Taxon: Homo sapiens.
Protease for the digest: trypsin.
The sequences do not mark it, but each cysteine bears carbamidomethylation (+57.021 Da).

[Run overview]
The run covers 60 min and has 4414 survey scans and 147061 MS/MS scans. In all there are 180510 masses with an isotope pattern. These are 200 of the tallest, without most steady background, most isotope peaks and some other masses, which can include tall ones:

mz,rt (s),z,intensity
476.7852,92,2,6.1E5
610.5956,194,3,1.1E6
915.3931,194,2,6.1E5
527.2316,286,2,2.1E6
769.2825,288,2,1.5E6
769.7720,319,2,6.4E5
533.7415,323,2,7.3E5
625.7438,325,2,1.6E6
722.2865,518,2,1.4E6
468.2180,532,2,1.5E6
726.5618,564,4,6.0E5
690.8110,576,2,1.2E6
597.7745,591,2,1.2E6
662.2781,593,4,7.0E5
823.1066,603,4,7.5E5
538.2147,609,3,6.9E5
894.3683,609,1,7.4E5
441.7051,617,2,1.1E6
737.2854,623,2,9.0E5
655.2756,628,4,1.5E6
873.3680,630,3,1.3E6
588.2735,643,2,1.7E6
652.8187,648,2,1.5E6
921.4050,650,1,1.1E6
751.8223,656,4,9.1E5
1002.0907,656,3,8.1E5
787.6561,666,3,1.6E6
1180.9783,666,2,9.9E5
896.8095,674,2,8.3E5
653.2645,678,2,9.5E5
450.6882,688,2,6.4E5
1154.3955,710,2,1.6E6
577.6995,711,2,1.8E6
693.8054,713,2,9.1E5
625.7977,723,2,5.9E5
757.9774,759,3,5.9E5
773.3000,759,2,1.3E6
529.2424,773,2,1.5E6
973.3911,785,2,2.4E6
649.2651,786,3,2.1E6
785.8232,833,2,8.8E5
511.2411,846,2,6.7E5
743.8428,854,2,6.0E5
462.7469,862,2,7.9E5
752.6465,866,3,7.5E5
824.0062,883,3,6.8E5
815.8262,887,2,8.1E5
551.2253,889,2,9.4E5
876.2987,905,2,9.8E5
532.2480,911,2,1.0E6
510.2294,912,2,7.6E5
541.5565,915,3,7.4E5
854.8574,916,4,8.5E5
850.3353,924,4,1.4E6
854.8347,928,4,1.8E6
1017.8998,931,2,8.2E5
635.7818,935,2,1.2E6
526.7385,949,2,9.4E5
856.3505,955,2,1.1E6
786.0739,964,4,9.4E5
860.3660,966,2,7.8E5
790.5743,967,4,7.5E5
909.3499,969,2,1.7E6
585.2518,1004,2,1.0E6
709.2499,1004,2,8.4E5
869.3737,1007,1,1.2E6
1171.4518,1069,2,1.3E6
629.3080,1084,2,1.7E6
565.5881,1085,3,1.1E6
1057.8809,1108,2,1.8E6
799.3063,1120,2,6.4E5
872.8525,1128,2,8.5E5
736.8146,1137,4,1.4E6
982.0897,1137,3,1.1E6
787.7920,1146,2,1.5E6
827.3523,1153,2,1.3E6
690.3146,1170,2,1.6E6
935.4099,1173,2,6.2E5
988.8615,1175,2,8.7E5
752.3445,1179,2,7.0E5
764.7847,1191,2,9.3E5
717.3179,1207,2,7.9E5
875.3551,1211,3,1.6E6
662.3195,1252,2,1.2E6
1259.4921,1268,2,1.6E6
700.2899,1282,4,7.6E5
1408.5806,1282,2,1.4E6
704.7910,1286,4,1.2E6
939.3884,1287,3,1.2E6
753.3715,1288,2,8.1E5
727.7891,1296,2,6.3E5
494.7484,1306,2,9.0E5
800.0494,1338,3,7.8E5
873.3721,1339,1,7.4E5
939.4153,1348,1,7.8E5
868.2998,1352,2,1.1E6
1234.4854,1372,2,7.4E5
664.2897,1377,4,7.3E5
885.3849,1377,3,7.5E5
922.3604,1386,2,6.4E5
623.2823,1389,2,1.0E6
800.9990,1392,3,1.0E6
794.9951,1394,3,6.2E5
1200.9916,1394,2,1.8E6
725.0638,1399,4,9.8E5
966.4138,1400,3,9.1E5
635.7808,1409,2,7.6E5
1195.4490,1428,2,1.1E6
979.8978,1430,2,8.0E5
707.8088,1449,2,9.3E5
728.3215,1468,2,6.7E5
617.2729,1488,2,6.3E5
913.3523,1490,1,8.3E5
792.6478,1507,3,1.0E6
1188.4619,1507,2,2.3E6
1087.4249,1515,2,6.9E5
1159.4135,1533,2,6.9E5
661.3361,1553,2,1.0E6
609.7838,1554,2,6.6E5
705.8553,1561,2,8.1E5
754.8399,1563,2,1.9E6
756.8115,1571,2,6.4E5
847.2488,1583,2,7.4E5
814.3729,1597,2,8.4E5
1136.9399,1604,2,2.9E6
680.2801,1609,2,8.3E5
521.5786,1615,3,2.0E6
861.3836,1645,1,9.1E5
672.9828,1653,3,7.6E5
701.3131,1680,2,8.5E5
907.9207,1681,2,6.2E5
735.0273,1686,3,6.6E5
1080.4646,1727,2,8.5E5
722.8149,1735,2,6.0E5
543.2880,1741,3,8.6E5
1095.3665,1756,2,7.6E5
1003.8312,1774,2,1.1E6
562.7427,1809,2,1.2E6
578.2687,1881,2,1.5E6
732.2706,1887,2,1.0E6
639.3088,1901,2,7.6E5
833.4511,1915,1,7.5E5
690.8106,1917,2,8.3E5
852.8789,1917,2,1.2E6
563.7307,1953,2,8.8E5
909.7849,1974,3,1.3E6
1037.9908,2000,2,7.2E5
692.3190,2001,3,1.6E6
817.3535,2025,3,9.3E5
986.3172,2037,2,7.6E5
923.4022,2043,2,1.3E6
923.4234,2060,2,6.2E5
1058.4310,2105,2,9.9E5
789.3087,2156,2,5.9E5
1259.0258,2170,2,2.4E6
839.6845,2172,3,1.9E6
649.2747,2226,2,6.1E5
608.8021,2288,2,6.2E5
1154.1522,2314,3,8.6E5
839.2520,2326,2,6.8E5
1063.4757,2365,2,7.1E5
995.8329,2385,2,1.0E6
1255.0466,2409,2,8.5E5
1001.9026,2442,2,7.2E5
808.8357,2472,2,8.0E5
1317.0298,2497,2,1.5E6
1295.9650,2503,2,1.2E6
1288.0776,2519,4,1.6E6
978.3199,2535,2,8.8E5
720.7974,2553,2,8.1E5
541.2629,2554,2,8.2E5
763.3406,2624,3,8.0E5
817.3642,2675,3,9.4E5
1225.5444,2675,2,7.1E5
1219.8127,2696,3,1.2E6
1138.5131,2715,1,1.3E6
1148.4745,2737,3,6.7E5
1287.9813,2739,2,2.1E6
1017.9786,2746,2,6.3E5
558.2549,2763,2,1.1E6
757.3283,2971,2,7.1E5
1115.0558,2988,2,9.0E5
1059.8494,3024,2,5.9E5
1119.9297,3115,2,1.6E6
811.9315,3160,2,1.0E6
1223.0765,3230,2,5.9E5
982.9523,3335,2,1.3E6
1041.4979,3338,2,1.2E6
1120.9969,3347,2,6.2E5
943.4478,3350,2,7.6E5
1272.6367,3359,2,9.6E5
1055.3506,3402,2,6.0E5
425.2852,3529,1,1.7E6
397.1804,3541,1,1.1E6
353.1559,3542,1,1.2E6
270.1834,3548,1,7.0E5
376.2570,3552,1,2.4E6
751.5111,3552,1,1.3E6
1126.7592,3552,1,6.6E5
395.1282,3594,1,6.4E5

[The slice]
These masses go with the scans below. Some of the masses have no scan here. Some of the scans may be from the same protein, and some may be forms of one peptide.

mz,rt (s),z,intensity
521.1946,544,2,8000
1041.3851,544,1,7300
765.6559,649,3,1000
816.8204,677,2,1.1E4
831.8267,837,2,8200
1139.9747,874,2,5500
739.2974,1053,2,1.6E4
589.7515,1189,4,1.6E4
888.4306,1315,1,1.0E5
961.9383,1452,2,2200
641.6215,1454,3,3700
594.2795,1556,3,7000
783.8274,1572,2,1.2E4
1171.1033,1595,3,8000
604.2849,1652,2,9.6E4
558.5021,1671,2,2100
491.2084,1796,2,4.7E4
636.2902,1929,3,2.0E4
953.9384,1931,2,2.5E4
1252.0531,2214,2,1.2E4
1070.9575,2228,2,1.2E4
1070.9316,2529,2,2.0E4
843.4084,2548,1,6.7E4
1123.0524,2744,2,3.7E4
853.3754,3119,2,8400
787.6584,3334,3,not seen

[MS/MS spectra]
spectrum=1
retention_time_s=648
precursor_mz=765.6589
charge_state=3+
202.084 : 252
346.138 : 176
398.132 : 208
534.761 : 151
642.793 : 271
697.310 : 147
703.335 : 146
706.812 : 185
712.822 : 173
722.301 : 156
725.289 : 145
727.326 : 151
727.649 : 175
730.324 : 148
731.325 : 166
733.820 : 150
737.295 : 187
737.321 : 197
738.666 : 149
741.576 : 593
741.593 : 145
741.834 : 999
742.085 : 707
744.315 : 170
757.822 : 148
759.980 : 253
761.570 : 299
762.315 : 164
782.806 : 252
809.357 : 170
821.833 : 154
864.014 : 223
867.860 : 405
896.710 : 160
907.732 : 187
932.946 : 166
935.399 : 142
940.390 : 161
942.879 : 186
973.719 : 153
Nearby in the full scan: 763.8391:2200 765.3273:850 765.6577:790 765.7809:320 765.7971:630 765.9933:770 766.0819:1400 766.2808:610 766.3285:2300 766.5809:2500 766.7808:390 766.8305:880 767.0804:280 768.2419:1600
Candidate sequences:
* NSGSSQGLGGSPGSHS[Phospho]HTTM[Oxidation]ANK, probability 15%
* NSGSSQGLGGS[Phospho]PGSHSHTTM[Oxidation]ANK, probability 15%
* NSGSSQGLGGSPGS[Phospho]HSHTTM[Oxidation]ANK, probability 10%
* NSGSSQGLGGSPGSHSHT[Phospho]TM[Oxidation]ANK, probability 10%
Matched peaks for the leading candidate:
202.084: b2
346.138: b4
703.335: a8
731.325: b8
733.820: y15-H3PO4²⁺
744.315: parent-CH4SO³⁺
759.980: parent-NH3³⁺
782.806: y15²⁺
809.357: b18-H3PO4²⁺
867.860: y17²⁺

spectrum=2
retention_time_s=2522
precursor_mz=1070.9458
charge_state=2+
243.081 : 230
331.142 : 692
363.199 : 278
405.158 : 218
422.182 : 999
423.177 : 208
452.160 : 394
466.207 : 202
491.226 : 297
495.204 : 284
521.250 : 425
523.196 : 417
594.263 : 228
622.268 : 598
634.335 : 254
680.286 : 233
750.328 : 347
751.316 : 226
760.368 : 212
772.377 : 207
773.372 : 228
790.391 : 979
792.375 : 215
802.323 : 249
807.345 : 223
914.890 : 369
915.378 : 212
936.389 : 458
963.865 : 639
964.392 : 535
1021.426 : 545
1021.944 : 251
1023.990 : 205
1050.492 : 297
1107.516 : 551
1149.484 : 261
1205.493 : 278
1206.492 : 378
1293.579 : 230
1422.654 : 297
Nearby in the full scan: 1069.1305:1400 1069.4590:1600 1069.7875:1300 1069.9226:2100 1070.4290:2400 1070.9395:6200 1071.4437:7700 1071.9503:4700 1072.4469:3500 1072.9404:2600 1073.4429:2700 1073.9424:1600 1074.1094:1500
Candidate sequences:
* VCAYGAQGEGPYSS[Phospho]LVSCR, probability 65%
* VCAYGAQGEGPYS[Phospho]SLVSCR, probability 35%
Matched peaks for the leading candidate:
331.142: b3
405.158: y3-NH3
422.182: y3
452.160: internal-CAYG
521.250: y4
622.268: b6
634.335: y5
750.328: b7
751.316: y13-H2O²⁺
790.391: y7-H3PO4
807.345: b8
936.389: b9
1021.426: y18²⁺
1021.944: parent-H3PO4²⁺
1050.492: y9-H3PO4
1107.516: y10-H3PO4
1205.493: y10
1206.492: y10 13C
1293.579: y12-H3PO4

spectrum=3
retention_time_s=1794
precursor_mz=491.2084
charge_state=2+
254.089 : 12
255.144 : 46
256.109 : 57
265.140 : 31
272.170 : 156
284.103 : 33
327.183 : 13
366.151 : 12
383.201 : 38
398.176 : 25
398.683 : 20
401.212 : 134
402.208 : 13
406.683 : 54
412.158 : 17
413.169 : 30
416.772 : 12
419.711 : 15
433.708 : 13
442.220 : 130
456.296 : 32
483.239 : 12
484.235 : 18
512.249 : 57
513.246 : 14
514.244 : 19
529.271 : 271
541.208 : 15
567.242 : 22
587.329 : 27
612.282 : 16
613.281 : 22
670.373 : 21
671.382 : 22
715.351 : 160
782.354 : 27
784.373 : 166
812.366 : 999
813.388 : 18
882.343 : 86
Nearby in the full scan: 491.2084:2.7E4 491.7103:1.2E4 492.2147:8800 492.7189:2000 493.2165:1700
Candidate sequences:
* VS[Phospho]WQEPR, probability 99%
Matched peaks:
255.144: y2-NH3
265.140: y4²⁺
272.170: y2
383.201: y3-H2O
401.212: y3
442.220: parent-H3PO4²⁺
483.239: b4-H3PO4
512.249: y4-NH3
529.271: y4
612.282: b5-H3PO4
715.351: y5
784.373: y6-H3PO4
882.343: y6

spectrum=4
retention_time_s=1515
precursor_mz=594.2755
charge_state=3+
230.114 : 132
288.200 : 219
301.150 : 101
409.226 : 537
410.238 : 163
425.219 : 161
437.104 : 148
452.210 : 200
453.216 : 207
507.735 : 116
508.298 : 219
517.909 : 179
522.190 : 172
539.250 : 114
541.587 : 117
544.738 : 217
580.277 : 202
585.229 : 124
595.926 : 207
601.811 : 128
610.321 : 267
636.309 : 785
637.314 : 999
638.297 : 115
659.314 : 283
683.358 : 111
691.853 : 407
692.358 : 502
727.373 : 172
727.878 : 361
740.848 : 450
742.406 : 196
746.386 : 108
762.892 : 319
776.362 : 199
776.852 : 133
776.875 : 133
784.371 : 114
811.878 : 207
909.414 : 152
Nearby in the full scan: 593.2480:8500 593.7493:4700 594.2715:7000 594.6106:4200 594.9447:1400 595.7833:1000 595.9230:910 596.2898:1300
Candidate sequences:
* SAAAYGTHLS[Phospho]PHVPHR, probability 99%
Matched peaks:
230.114: b3
301.150: b4
409.226: y3
508.298: y4
517.909: y13³⁺
541.587: y14³⁺
580.277: y9²⁺
610.321: y11-H3PO4²⁺
659.314: y11²⁺
691.853: y12-H3PO4²⁺
692.358: y12-H3PO4²⁺ 13C
727.373: y13-H3PO4²⁺
740.848: y12²⁺
742.406: y6
762.892: y14-H3PO4²⁺
776.362: y13²⁺
811.878: y14²⁺
909.414: y7

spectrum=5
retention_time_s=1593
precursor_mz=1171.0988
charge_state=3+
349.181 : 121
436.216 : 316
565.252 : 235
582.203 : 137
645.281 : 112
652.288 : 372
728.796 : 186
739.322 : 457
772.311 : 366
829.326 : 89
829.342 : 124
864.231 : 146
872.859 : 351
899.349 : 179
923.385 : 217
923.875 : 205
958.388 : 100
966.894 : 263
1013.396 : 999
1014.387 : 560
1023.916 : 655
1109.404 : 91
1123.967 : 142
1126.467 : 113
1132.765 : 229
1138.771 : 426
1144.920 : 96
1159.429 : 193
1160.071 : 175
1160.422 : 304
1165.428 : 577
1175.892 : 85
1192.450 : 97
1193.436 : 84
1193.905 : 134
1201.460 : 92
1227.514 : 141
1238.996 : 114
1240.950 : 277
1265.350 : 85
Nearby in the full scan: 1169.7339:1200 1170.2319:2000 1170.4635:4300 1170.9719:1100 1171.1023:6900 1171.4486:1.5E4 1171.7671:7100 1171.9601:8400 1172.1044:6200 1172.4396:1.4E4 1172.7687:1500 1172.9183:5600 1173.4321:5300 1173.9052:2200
Candidate sequences:
* SESDYS[Phospho]DGDNDSINSTSNSNDTINCSSESSSR, probability 40%
* SESDY[Phospho]SDGDNDSINSTSNSNDTINCSSESSSR, probability 30%
* SES[Phospho]DYSDGDNDSINSTSNSNDTINCSSESSSR, probability 15%
* S[Phospho]ESDYSDGDNDSINSTSNSNDTINCSSESSSR, probability 5%
Matched peaks for the leading candidate:
349.181: y3
436.216: y4
565.252: y5
582.203: b5
652.288: y6
728.796: y13²⁺
739.322: y7
772.311: y14²⁺
829.342: y15²⁺
864.231: b7
872.859: y16²⁺
899.349: y8
923.385: y17²⁺
958.388: y18-NH3²⁺
966.894: y18²⁺
1013.396: y9
1023.916: y19²⁺
1123.967: y21²⁺
1126.467: y10
1165.428: parent-NH3³⁺
1227.514: y11
1265.350: b11

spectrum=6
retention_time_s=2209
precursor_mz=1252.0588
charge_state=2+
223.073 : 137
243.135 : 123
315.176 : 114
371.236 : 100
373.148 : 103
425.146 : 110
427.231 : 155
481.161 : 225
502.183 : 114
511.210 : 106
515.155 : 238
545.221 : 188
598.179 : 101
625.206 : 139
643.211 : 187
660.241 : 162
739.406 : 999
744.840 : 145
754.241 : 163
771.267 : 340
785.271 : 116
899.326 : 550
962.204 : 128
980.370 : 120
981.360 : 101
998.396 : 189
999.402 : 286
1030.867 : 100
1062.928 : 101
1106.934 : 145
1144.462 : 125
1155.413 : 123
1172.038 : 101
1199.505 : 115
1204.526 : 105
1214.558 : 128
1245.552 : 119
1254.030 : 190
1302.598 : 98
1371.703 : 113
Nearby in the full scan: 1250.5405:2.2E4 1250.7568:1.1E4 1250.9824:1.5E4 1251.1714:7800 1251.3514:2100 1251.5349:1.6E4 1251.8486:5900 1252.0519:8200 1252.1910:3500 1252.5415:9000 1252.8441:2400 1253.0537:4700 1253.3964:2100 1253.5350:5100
Candidate sequences: no confident match

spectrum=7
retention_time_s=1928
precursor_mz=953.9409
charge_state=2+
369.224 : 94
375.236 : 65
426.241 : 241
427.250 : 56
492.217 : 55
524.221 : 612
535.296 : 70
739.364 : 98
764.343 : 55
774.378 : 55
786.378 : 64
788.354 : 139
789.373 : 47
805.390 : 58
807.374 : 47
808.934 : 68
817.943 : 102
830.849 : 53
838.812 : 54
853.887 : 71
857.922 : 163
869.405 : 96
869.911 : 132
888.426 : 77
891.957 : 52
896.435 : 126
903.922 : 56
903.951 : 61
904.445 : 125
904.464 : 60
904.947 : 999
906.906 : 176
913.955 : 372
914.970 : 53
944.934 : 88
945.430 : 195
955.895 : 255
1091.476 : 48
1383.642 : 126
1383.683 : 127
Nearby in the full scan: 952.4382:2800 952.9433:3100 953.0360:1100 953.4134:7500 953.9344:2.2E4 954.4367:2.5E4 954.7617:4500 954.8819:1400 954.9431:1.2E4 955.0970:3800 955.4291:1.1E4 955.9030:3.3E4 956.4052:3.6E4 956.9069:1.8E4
Candidate sequences:
* VTRS[Phospho]PPETAAPVEDMAR, probability 85%
Matched peaks:
426.241: b4-H3PO4
492.217: y4
524.221: b4
853.887: y15²⁺
888.426: y8
904.947: parent-H3PO4²⁺
944.934: parent-H2O²⁺
945.430: parent-NH3²⁺
1383.642: y13

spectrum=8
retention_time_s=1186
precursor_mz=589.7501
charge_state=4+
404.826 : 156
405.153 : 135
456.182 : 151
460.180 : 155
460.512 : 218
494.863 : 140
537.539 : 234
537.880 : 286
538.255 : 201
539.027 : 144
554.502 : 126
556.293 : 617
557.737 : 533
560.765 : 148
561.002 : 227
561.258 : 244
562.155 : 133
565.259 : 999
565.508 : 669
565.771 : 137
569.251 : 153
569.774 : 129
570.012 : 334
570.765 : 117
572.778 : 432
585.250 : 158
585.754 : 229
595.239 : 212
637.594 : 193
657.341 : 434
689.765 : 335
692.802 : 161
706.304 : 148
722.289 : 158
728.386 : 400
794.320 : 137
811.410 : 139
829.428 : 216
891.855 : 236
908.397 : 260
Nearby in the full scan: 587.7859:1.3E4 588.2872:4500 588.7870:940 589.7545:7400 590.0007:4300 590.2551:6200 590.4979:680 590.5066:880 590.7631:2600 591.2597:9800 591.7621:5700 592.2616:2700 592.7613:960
Candidate sequences:
* RENHGQADHS[Phospho]PSMTATHFPR, probability 90%
Matched peaks:
404.826: b10³⁺
556.293: y4
557.737: b10-H3PO4²⁺
565.259: parent-H3PO4⁴⁺
565.508: parent-H3PO4⁴⁺ 13C
572.778: y10²⁺
585.250: parent-H2O⁴⁺
657.341: y5
689.765: b12-H2O²⁺
728.386: y6
811.410: y7-H2O
829.428: y7
891.855: b16-H2O²⁺
908.397: b8

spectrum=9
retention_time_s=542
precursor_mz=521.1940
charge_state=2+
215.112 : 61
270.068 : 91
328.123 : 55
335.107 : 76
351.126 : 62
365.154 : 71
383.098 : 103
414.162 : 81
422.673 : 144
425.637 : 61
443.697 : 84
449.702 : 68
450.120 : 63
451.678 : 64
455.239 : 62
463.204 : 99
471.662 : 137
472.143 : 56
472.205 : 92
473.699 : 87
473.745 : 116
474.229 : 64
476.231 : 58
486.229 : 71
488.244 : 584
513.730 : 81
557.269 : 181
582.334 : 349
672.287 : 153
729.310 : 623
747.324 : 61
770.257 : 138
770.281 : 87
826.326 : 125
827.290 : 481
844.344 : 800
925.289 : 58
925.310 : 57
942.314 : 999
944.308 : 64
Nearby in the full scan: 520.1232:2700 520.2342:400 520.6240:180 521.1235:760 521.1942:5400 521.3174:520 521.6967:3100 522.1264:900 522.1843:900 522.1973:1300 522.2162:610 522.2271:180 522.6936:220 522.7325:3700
Candidate sequences:
* VDGDS[Phospho]PESR, probability 99%
Matched peaks:
328.123: y5²⁺
422.673: y8-H3PO4²⁺
471.662: y8²⁺
472.205: parent-H3PO4²⁺
488.244: y4
557.269: y5-H3PO4
672.287: y6-H3PO4
729.310: y7-H3PO4
827.290: y7
844.344: y8-H3PO4
925.289: y8-NH3
942.314: y8

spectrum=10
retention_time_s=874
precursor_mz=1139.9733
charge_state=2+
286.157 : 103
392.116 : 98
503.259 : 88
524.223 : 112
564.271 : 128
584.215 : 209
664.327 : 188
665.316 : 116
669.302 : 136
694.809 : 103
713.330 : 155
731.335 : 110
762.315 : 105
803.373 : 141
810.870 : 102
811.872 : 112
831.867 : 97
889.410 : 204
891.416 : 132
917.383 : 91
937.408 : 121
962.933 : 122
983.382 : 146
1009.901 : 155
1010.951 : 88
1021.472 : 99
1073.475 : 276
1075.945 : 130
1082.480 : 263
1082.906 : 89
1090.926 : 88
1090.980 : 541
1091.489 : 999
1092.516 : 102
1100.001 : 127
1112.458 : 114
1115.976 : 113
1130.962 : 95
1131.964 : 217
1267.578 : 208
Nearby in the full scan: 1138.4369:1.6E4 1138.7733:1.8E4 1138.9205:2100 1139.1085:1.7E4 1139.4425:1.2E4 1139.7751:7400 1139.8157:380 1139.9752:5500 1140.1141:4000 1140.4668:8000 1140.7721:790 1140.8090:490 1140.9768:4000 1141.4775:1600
Candidate sequences:
* NSGSSQGLGGS[Phospho]PGSHSHTTMANK, probability 80%
Matched peaks:
564.271: y5
665.316: y6
713.330: b8-H2O
731.335: b8
810.870: y17-H3PO4²⁺
889.410: y8
1009.901: b21²⁺
1010.951: y20²⁺
1090.980: parent-H3PO4²⁺
1091.489: parent-H3PO4²⁺ 13C
1130.962: parent-H2O²⁺
1267.578: y12

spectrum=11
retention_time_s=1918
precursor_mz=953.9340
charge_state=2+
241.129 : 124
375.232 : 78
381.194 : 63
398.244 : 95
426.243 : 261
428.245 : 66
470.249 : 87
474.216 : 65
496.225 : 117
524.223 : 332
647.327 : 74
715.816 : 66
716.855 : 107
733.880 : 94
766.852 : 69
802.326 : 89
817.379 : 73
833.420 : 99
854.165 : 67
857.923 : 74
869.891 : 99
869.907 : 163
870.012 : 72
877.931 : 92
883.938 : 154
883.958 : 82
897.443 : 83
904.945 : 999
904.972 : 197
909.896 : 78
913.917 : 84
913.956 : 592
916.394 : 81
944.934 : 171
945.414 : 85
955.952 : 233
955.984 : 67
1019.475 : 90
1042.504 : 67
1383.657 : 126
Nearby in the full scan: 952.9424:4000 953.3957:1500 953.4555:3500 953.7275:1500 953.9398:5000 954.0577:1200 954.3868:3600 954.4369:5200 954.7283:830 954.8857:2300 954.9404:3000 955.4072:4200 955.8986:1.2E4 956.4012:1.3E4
Candidate sequences:
* VTRS[Phospho]PPETAAPVEDMAR, probability 85%
Matched peaks:
426.243: b4-H3PO4
474.216: y4-H2O
496.225: a4
524.223: b4
716.855: b14-H3PO4²⁺
817.379: y7
904.945: parent-H3PO4²⁺
944.934: parent-H2O²⁺
945.414: parent-NH3²⁺
1019.475: b9
1042.504: y10-H2O
1383.657: y13

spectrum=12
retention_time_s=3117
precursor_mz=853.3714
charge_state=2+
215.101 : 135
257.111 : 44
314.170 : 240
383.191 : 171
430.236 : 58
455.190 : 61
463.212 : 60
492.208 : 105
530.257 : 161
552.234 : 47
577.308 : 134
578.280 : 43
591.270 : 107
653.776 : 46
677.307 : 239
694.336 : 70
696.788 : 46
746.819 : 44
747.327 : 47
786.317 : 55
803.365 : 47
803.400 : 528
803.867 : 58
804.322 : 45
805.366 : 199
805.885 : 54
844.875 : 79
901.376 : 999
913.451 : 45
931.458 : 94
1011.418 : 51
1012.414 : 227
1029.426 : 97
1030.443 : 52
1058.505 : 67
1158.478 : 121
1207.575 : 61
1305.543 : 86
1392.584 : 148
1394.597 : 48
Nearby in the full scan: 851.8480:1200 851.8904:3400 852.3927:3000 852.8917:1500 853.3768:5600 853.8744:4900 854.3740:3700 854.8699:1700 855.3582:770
Candidate sequences:
* DVVSFEQPEFSVS[Phospho]R, probability 55%
* DVVSFEQPEFS[Phospho]VSR, probability 40%
Matched peaks for the leading candidate:
215.101: b2
314.170: b3
383.191: b4-H2O
430.236: y4-H3PO4
463.212: internal-VSFE
492.208: internal-SFEQ
530.257: b5-H2O
577.308: y5-H3PO4
677.307: b6
696.788: y11²⁺
786.317: y6-H2O
803.400: y7-H3PO4
804.322: y6
805.366: b7
901.376: y7
931.458: y8-H3PO4
1011.418: y8-H2O
1012.414: y8-NH3
1029.426: y8
1158.478: y9
1207.575: y10-H3PO4
1305.543: y10
1392.584: y11

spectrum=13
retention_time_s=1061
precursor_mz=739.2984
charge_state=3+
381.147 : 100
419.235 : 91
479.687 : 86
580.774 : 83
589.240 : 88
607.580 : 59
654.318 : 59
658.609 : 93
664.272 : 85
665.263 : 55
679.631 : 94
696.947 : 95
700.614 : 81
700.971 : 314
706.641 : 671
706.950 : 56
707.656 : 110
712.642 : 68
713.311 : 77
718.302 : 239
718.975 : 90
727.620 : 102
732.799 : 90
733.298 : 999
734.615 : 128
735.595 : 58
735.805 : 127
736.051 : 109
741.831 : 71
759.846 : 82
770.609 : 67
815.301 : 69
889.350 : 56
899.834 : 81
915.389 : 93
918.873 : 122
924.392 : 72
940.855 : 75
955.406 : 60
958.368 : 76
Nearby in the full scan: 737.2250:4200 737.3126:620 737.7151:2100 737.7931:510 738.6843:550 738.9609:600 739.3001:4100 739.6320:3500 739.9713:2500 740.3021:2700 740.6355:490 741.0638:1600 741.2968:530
Candidate sequences:
* ENHGQADHS[Phospho]PSM[Oxidation]TATHFPR, probability 85%
Matched peaks:
381.147: b3
419.235: y3
479.687: b9-H3PO4²⁺
580.774: y10²⁺
664.272: y11²⁺
706.641: parent-H3PO4³⁺
732.799: y12²⁺
733.298: parent-H2O³⁺
889.350: b8
958.368: b9-H3PO4

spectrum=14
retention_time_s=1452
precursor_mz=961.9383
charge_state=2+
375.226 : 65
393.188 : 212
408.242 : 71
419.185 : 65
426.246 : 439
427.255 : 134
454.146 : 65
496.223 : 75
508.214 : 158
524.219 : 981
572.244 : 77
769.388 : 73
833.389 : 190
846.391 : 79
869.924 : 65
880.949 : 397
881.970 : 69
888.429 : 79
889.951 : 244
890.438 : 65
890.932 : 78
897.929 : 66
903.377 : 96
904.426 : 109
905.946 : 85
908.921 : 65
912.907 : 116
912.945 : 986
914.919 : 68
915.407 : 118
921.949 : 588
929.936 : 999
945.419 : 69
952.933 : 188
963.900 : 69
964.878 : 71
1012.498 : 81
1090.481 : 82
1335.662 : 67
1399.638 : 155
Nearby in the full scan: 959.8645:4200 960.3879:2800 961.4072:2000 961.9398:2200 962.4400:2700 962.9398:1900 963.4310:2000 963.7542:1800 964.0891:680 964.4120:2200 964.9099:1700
Compared with scan 7, the neutral mass is about 15.99 Da heavier. The peaks in common include scan 7's b4. Shifted by that mass: scan 7's y4 to 508.214, y13 to 1399.638.
Candidate sequences:
* VTRS[Phospho]PPETAAPVEDM[Oxidation]AR, probability 90%
Matched peaks:
393.188: y3
426.246: b4-H3PO4
496.223: a4
508.214: y4
524.219: b4
912.945: parent-H3PO4²⁺
929.936: parent-CH4SO²⁺
952.933: parent-H2O²⁺
1012.498: y10-CH4SO
1090.481: b10
1399.638: y13

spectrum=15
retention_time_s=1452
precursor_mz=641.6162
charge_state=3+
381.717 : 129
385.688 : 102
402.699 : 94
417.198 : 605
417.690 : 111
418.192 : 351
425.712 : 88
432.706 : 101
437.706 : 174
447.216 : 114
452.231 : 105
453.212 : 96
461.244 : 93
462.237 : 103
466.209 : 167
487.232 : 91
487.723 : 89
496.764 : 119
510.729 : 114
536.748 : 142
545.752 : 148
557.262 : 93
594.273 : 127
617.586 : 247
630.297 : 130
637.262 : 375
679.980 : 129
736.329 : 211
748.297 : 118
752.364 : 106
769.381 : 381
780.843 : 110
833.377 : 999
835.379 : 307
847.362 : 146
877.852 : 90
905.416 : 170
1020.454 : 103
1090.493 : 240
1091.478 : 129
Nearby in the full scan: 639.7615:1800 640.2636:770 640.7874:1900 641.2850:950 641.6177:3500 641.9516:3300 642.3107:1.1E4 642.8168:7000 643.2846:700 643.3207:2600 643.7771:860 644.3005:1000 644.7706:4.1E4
Candidate sequences:
* VTRS[Phospho]PPETAAPVEDM[Oxidation]AR, probability 75%
* VT[Phospho]RSPPETAAPVEDM[Oxidation]AR, probability 5%
* VTRSPPET[Phospho]AAPVEDM[Oxidation]AR, probability 5%
Matched peaks for the leading candidate:
417.198: y7²⁺
461.244: b9-H3PO4²⁺
466.209: b8-NH3²⁺
496.764: b10-H3PO4²⁺
536.748: b10-H2O²⁺
545.752: b10²⁺
594.273: b11²⁺
637.262: y5
736.329: y6
769.381: y7-CH4SO
833.377: y7
847.362: b7
1090.493: b10

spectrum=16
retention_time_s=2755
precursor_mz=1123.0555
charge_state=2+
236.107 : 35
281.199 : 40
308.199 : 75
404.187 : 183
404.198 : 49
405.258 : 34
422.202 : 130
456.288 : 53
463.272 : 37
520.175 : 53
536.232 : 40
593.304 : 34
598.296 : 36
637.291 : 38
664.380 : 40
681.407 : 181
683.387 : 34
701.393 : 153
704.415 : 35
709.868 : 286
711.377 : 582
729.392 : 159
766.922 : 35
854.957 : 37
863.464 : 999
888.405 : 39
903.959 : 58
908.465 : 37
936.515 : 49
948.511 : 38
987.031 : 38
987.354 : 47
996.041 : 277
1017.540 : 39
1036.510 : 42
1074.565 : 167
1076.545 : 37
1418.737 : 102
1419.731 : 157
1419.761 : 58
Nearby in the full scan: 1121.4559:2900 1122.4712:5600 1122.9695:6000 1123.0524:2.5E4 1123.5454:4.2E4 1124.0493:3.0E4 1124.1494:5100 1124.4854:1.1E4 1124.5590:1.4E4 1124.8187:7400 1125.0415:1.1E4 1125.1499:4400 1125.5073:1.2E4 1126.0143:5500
Candidate sequences:
* S[Phospho]SPPAPPLPPGSGSPGTPQALPR, probability 50%
* SS[Phospho]PPAPPLPPGSGSPGTPQALPR, probability 40%
Matched peaks for the leading candidate:
422.202: b5-H3PO4
456.288: y4
520.175: b5
664.380: y6-NH3
681.407: y6
709.868: y15²⁺
729.392: b8-H3PO4
854.957: y18-NH3²⁺
863.464: y18²⁺
936.515: y9
987.031: y21-H2O²⁺
996.041: y21²⁺
1418.737: y15
1419.731: y15 13C

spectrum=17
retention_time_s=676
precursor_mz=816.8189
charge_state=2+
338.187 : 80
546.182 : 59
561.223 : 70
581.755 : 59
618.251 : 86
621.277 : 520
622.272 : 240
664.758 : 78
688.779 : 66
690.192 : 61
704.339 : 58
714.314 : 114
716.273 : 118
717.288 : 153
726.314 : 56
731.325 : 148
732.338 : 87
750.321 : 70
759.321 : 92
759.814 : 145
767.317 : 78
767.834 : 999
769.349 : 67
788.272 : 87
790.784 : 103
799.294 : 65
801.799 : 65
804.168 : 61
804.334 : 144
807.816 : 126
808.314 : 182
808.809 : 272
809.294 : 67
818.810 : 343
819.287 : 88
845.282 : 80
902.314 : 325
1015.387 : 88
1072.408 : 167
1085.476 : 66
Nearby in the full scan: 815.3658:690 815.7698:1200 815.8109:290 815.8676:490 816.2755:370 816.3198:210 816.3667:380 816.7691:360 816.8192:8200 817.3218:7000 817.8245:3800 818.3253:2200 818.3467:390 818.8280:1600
Candidate sequences:
* NSGSSQGLGGS[Phospho]PGSHSH, probability 95%
Matched peaks:
561.223: b6
618.251: b7
621.277: y6
714.314: b8-NH3
716.273: y15²⁺
731.325: b8
759.814: y16²⁺
767.834: parent-H3PO4²⁺
788.272: y7
804.334: y9-H3PO4
807.816: parent-H2O²⁺
808.314: parent-NH3²⁺
808.809: parent-NH3²⁺ 13C
845.282: y8
902.314: y9
1015.387: y10
1072.408: y11

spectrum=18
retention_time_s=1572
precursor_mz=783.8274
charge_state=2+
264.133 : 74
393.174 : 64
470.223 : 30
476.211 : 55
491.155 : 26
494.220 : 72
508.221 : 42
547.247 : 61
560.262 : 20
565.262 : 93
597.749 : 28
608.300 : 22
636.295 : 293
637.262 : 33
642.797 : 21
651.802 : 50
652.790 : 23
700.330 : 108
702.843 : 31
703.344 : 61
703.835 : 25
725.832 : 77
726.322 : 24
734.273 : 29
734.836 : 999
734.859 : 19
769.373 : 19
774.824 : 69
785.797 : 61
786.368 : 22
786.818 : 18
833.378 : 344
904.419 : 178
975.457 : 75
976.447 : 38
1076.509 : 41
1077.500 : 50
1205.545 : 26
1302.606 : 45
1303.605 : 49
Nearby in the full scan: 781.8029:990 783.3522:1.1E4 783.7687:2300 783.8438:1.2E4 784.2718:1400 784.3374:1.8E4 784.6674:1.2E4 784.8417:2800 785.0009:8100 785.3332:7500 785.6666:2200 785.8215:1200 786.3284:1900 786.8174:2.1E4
Candidate sequences:
* S[Phospho]PPETAAPVEDM[Oxidation]AR, probability 99%
Matched peaks:
264.133: b3-H3PO4
393.174: b4-H3PO4
470.223: internal-PETAA
491.155: b4
494.220: b5-H3PO4
508.221: y4
565.262: b6-H3PO4
636.295: b7-H3PO4
637.262: y5
642.797: y12-H2O²⁺
651.802: y12²⁺
700.330: y13²⁺
734.273: b7
734.836: parent-H3PO4²⁺
774.824: parent-H2O²⁺
833.378: y7
904.419: y8
975.457: y9
1076.509: y10
1205.545: y11
1302.606: y12
1303.605: y12 13C

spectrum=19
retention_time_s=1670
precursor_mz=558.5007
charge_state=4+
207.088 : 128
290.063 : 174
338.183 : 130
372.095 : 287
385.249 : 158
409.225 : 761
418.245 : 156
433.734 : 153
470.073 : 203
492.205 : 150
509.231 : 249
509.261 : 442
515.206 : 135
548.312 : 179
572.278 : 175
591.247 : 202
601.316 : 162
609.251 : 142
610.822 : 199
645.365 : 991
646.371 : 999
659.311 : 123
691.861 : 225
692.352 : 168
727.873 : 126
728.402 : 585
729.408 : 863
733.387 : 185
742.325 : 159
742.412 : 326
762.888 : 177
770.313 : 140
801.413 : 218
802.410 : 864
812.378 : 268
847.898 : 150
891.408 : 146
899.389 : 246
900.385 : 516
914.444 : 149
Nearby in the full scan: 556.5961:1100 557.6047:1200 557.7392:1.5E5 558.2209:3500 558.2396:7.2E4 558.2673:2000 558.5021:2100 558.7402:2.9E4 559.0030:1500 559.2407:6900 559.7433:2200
Compared with scan 4, this peptide measures about 450.17 Da heavier. Recurring here: that scan's y3, y6 and y11²⁺.
Candidate sequences:
* M[Oxidation]TTTSAAAYGTHLS[Phospho]PHVPHR, probability 80%
* M[Oxidation]TTTSAAAYGT[Phospho]HLSPHVPHR, probability 10%
Matched peaks for the leading candidate:
409.225: y3
591.247: b6-H2O
609.251: b6
645.365: y5
659.311: y11²⁺
691.861: y12-H3PO4²⁺
742.412: y6
762.888: y14-H3PO4²⁺
891.408: y7-H2O

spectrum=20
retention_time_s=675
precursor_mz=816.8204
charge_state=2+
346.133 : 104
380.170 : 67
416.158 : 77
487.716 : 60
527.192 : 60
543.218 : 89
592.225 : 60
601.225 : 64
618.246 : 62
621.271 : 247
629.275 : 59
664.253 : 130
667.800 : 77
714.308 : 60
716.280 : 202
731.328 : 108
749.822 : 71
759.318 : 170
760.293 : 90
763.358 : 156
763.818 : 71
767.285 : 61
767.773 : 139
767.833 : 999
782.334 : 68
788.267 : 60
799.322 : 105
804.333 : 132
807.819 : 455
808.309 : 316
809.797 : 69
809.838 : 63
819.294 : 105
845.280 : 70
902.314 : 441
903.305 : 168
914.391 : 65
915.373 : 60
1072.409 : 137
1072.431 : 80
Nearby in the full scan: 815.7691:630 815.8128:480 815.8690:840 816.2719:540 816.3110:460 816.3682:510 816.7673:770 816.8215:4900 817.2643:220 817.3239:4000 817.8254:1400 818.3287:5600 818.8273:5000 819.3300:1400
The same precursor as scan 17 and at about the same time. The peaks in common include scan 17's b7, b8, y6, y7, y8, y9, y11 and y15²⁺.
Candidate sequences:
* NSGSSQGLGGS[Phospho]PGSHSH, probability 95%
Matched peaks:
346.133: b4
380.170: y3
487.716: y11-H3PO4²⁺
543.218: b6-H2O
592.225: y12-NH3²⁺
601.225: b7-NH3
618.246: b7
621.271: y6
714.308: b8-NH3
716.280: y15²⁺
731.328: b8
767.833: parent-H3PO4²⁺
788.267: y7
804.333: y9-H3PO4
807.819: parent-H2O²⁺
808.309: parent-NH3²⁺
845.280: y8
902.314: y9
914.391: b11-H3PO4
1072.431: y11

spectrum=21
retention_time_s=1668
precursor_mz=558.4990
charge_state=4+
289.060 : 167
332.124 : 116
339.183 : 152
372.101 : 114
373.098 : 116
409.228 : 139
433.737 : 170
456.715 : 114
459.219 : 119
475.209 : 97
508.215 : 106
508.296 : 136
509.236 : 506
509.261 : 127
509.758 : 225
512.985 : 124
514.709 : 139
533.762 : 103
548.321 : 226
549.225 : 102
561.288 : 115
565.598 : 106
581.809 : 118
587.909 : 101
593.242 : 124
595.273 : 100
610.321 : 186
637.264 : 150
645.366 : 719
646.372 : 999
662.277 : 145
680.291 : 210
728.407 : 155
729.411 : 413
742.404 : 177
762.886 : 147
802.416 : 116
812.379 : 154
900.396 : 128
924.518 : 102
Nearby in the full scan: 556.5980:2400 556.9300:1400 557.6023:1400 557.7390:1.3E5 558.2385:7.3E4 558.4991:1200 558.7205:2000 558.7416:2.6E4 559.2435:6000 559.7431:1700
Against scan 4, the neutral mass is about 450.16 Da heavier. Shared peaks include that scan's y3, y4 and y6. Shifted by that mass: scan 4's b3 to 680.291 (b7 here).
Candidate sequences:
* M[Oxidation]TTTSAAAYGTHLS[Phospho]PHVPHR, probability 85%
Matched peaks:
332.124: b3-H2O
409.228: y3
508.296: y4
581.809: y10-H3PO4²⁺
610.321: y11-H3PO4²⁺
645.366: y5
662.277: b7-H2O
680.291: b7
742.404: y6
762.886: y14-H3PO4²⁺
924.518: y8-H3PO4

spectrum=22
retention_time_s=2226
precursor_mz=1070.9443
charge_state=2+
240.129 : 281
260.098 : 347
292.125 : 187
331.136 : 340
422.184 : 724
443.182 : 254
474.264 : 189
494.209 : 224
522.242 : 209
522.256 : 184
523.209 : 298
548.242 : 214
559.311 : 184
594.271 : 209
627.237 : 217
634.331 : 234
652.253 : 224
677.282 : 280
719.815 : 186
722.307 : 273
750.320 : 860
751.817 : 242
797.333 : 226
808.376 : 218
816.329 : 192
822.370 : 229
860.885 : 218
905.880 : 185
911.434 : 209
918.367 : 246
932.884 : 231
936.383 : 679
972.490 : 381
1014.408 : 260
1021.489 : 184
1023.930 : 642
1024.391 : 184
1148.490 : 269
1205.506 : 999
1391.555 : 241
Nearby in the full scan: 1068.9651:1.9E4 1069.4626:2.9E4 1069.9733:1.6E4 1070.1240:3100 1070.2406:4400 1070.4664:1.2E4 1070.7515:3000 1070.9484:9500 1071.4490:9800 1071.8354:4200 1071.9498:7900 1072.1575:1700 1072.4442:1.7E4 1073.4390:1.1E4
Candidate sequences:
* VCAYGAQGEGPYSS[Phospho]LVSCR, probability 40%
* VCAYGAQGEGPY[Phospho]SSLVSCR, probability 35%
* VCAYGAQGEGPYS[Phospho]SLVSCR, probability 15%
Matched peaks for the leading candidate:
422.184: y3
494.209: b4
634.331: y5
750.320: b7
751.817: y13-NH3²⁺
905.880: y16²⁺
918.367: b9-H2O
932.884: y17-NH3²⁺
936.383: b9
1148.490: y9
1205.506: y10
1391.555: y12

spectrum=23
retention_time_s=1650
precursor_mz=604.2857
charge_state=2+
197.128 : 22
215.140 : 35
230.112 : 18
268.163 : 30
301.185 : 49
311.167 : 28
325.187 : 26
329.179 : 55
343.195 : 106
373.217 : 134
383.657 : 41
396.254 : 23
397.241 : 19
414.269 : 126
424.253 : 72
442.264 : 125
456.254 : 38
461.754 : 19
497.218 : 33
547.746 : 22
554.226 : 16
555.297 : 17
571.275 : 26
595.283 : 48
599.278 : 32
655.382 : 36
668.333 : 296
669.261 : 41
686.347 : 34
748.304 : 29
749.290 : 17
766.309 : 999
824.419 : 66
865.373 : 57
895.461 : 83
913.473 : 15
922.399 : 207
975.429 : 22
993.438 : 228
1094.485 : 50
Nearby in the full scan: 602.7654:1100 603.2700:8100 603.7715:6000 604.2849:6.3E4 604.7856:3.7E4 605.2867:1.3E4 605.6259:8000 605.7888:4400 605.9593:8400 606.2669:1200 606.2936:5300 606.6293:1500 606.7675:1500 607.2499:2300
Candidate sequences:
* LTAGVPDT[Phospho]PTR, probability 98%
Matched peaks:
197.128: b2-H2O
215.140: b2
230.112: internal-TAG
268.163: b3-H2O
325.187: b4-H2O
329.179: internal-TAGV
343.195: b4
373.217: y3
383.657: y6²⁺
414.269: a5
424.253: b5-H2O
442.264: b5
456.254: y4-H3PO4
497.218: y9²⁺
547.746: y10²⁺
554.226: y4
555.297: parent-H3PO4²⁺
571.275: y5-H3PO4
595.283: parent-H2O²⁺
668.333: y6-H3PO4
669.261: y5
748.304: y6-H2O
749.290: y6-NH3
766.309: y6
824.419: y8-H3PO4
865.373: y7
895.461: y9-H3PO4
922.399: y8
975.429: y9-H2O
993.438: y9
1094.485: y10

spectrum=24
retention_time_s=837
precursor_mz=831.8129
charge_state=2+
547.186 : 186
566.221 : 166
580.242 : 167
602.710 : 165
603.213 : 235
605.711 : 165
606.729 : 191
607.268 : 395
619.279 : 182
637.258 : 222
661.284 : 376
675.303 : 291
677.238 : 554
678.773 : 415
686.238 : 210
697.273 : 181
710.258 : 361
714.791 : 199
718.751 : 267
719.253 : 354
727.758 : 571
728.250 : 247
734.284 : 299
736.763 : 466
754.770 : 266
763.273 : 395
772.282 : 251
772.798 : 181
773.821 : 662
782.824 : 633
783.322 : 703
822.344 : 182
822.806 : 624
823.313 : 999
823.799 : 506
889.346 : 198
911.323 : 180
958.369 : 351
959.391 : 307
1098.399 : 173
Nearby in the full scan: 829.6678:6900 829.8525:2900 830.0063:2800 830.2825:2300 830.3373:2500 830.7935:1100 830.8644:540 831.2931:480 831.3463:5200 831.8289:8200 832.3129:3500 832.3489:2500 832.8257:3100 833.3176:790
Candidate sequences:
* ENHGQADHS[Phospho]PSMTAT, probability 98%
Matched peaks:
566.221: b5
607.268: y6
637.258: b6
661.284: y13-H3PO4²⁺
677.238: b12-H2O²⁺
686.238: b12²⁺
710.258: y13²⁺
727.758: b13-H2O²⁺
728.250: b13-NH3²⁺
734.284: b7-H2O
736.763: b13²⁺
763.273: b14-H2O²⁺
772.282: b14²⁺
782.824: parent-H3PO4²⁺
783.322: parent-H3PO4²⁺ 13C
822.806: parent-H2O²⁺
823.313: parent-NH3²⁺
889.346: b8
911.323: y8
958.369: b9-H3PO4

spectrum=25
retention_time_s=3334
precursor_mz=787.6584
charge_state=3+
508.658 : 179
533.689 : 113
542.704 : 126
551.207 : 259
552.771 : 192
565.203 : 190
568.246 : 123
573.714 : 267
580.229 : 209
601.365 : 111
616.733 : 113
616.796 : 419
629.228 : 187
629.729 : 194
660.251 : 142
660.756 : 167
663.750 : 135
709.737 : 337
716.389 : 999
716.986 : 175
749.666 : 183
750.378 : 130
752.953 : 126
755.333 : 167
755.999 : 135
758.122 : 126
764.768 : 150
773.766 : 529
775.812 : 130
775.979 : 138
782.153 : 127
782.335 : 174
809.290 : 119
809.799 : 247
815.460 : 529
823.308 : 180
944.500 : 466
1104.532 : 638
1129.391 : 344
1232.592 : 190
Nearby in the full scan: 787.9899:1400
Candidate sequences:
* S[Phospho]NDRNSM[Oxidation]DIQCEVDALLER, probability 60%
* SNDRNS[Phospho]M[Oxidation]DIQCEVDALLER, probability 30%
Matched peaks for the leading candidate:
508.658: b8²⁺
552.771: y9²⁺
565.203: b9²⁺
601.365: y5
616.796: y10²⁺
629.228: b10²⁺
629.729: b10²⁺ 13C
660.251: b11-H3PO4²⁺
660.756: b11-H3PO4²⁺ 13C
716.389: y6
764.768: b12-H2O²⁺
773.766: b12²⁺
815.460: y7
823.308: b13²⁺
944.500: y8
1104.532: y9
1129.391: b9
1232.592: y10

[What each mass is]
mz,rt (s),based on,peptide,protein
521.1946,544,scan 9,VDGDS[Phospho]PESR,ITGB4
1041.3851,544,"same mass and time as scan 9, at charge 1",VDGDS[Phospho]PESR,ITGB4
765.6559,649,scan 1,NSGSSQGLGGSPGSHS[Phospho]HTTM[Oxidation]ANK (only a guess),"SH3BP1 (or a close relative), if the peptide is right"
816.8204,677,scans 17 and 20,NSGSSQGLGGS[Phospho]PGSHSH,SH3BP1 (or a close relative)
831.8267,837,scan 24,ENHGQADHS[Phospho]PSMTAT,SH3BP1 (or a close relative)
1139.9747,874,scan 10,NSGSSQGLGGS[Phospho]PGSHSHTTMANK (uncertain),"SH3BP1 (or a close relative), if the peptide is right"
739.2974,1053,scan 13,ENHGQADHS[Phospho]PSM[Oxidation]TATHFPR,SH3BP1 (or a close relative)
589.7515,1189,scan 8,RENHGQADHS[Phospho]PSMTATHFPR,SH3BP1 (or a close relative)
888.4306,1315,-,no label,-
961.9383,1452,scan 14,VTRS[Phospho]PPETAAPVEDM[Oxidation]AR,SH3BP1 (or a close relative)
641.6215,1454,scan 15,VTRS[Phospho]PPETAAPVEDM[Oxidation]AR (site uncertain),SH3BP1 (or a close relative)
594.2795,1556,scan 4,SAAAYGTHLS[Phospho]PHVPHR,ITGB4
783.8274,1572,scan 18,S[Phospho]PPETAAPVEDM[Oxidation]AR,SH3BP1 (or a close relative)
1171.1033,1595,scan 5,SESDYS[Phospho]DGDNDSINSTSNSNDTINCSSESSSR (site uncertain),IQSEC1
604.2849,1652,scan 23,LTAGVPDT[Phospho]PTR,ITGB4
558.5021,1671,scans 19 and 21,M[Oxidation]TTTSAAAYGTHLS[Phospho]PHVPHR,ITGB4
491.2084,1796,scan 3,VS[Phospho]WQEPR,ITGB4
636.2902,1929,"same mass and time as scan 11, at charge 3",VTRS[Phospho]PPETAAPVEDMAR,SH3BP1 (or a close relative)
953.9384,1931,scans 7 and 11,VTRS[Phospho]PPETAAPVEDMAR,SH3BP1 (or a close relative)
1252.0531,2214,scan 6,no label,-
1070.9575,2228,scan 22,VCAYGAQGEGPYSS[Phospho]LVSCR (site uncertain),ITGB4
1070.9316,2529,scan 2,VCAYGAQGEGPYSS[Phospho]LVSCR (site uncertain),ITGB4
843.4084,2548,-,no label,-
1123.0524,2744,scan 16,S[Phospho]SPPAPPLPPGSGSPGTPQALPR (site uncertain),SH3BP1
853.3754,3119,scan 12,DVVSFEQPEFSVS[Phospho]R (site uncertain),ITGB4
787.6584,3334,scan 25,S[Phospho]NDRNSM[Oxidation]DIQCEVDALLER (site uncertain),KIF23

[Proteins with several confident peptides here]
- Scans 2, 3, 4, 9, 12, 19, 21, 22 and 23: 7 peptides of Integrin beta-4 (ITGB4, P16144). These scans cover residues 990-1003, 1196-1214, 1461-1480, 1523-1533, 1546-1552 and 1692-1700 of its 1822 residues.
- Scans 7, 8, 11, 13, 14, 15, 16, 17, 18, 20 and 24: 7 peptides of SH3 domain-binding protein 1 (SH3BP1, Q9Y3L3). These scans cover residues 165-181, 253-272, 547-563 and 585-607 of its 701 residues. 6 of the peptides could also come from a close relative. Scans 1 and 10 may belong here too.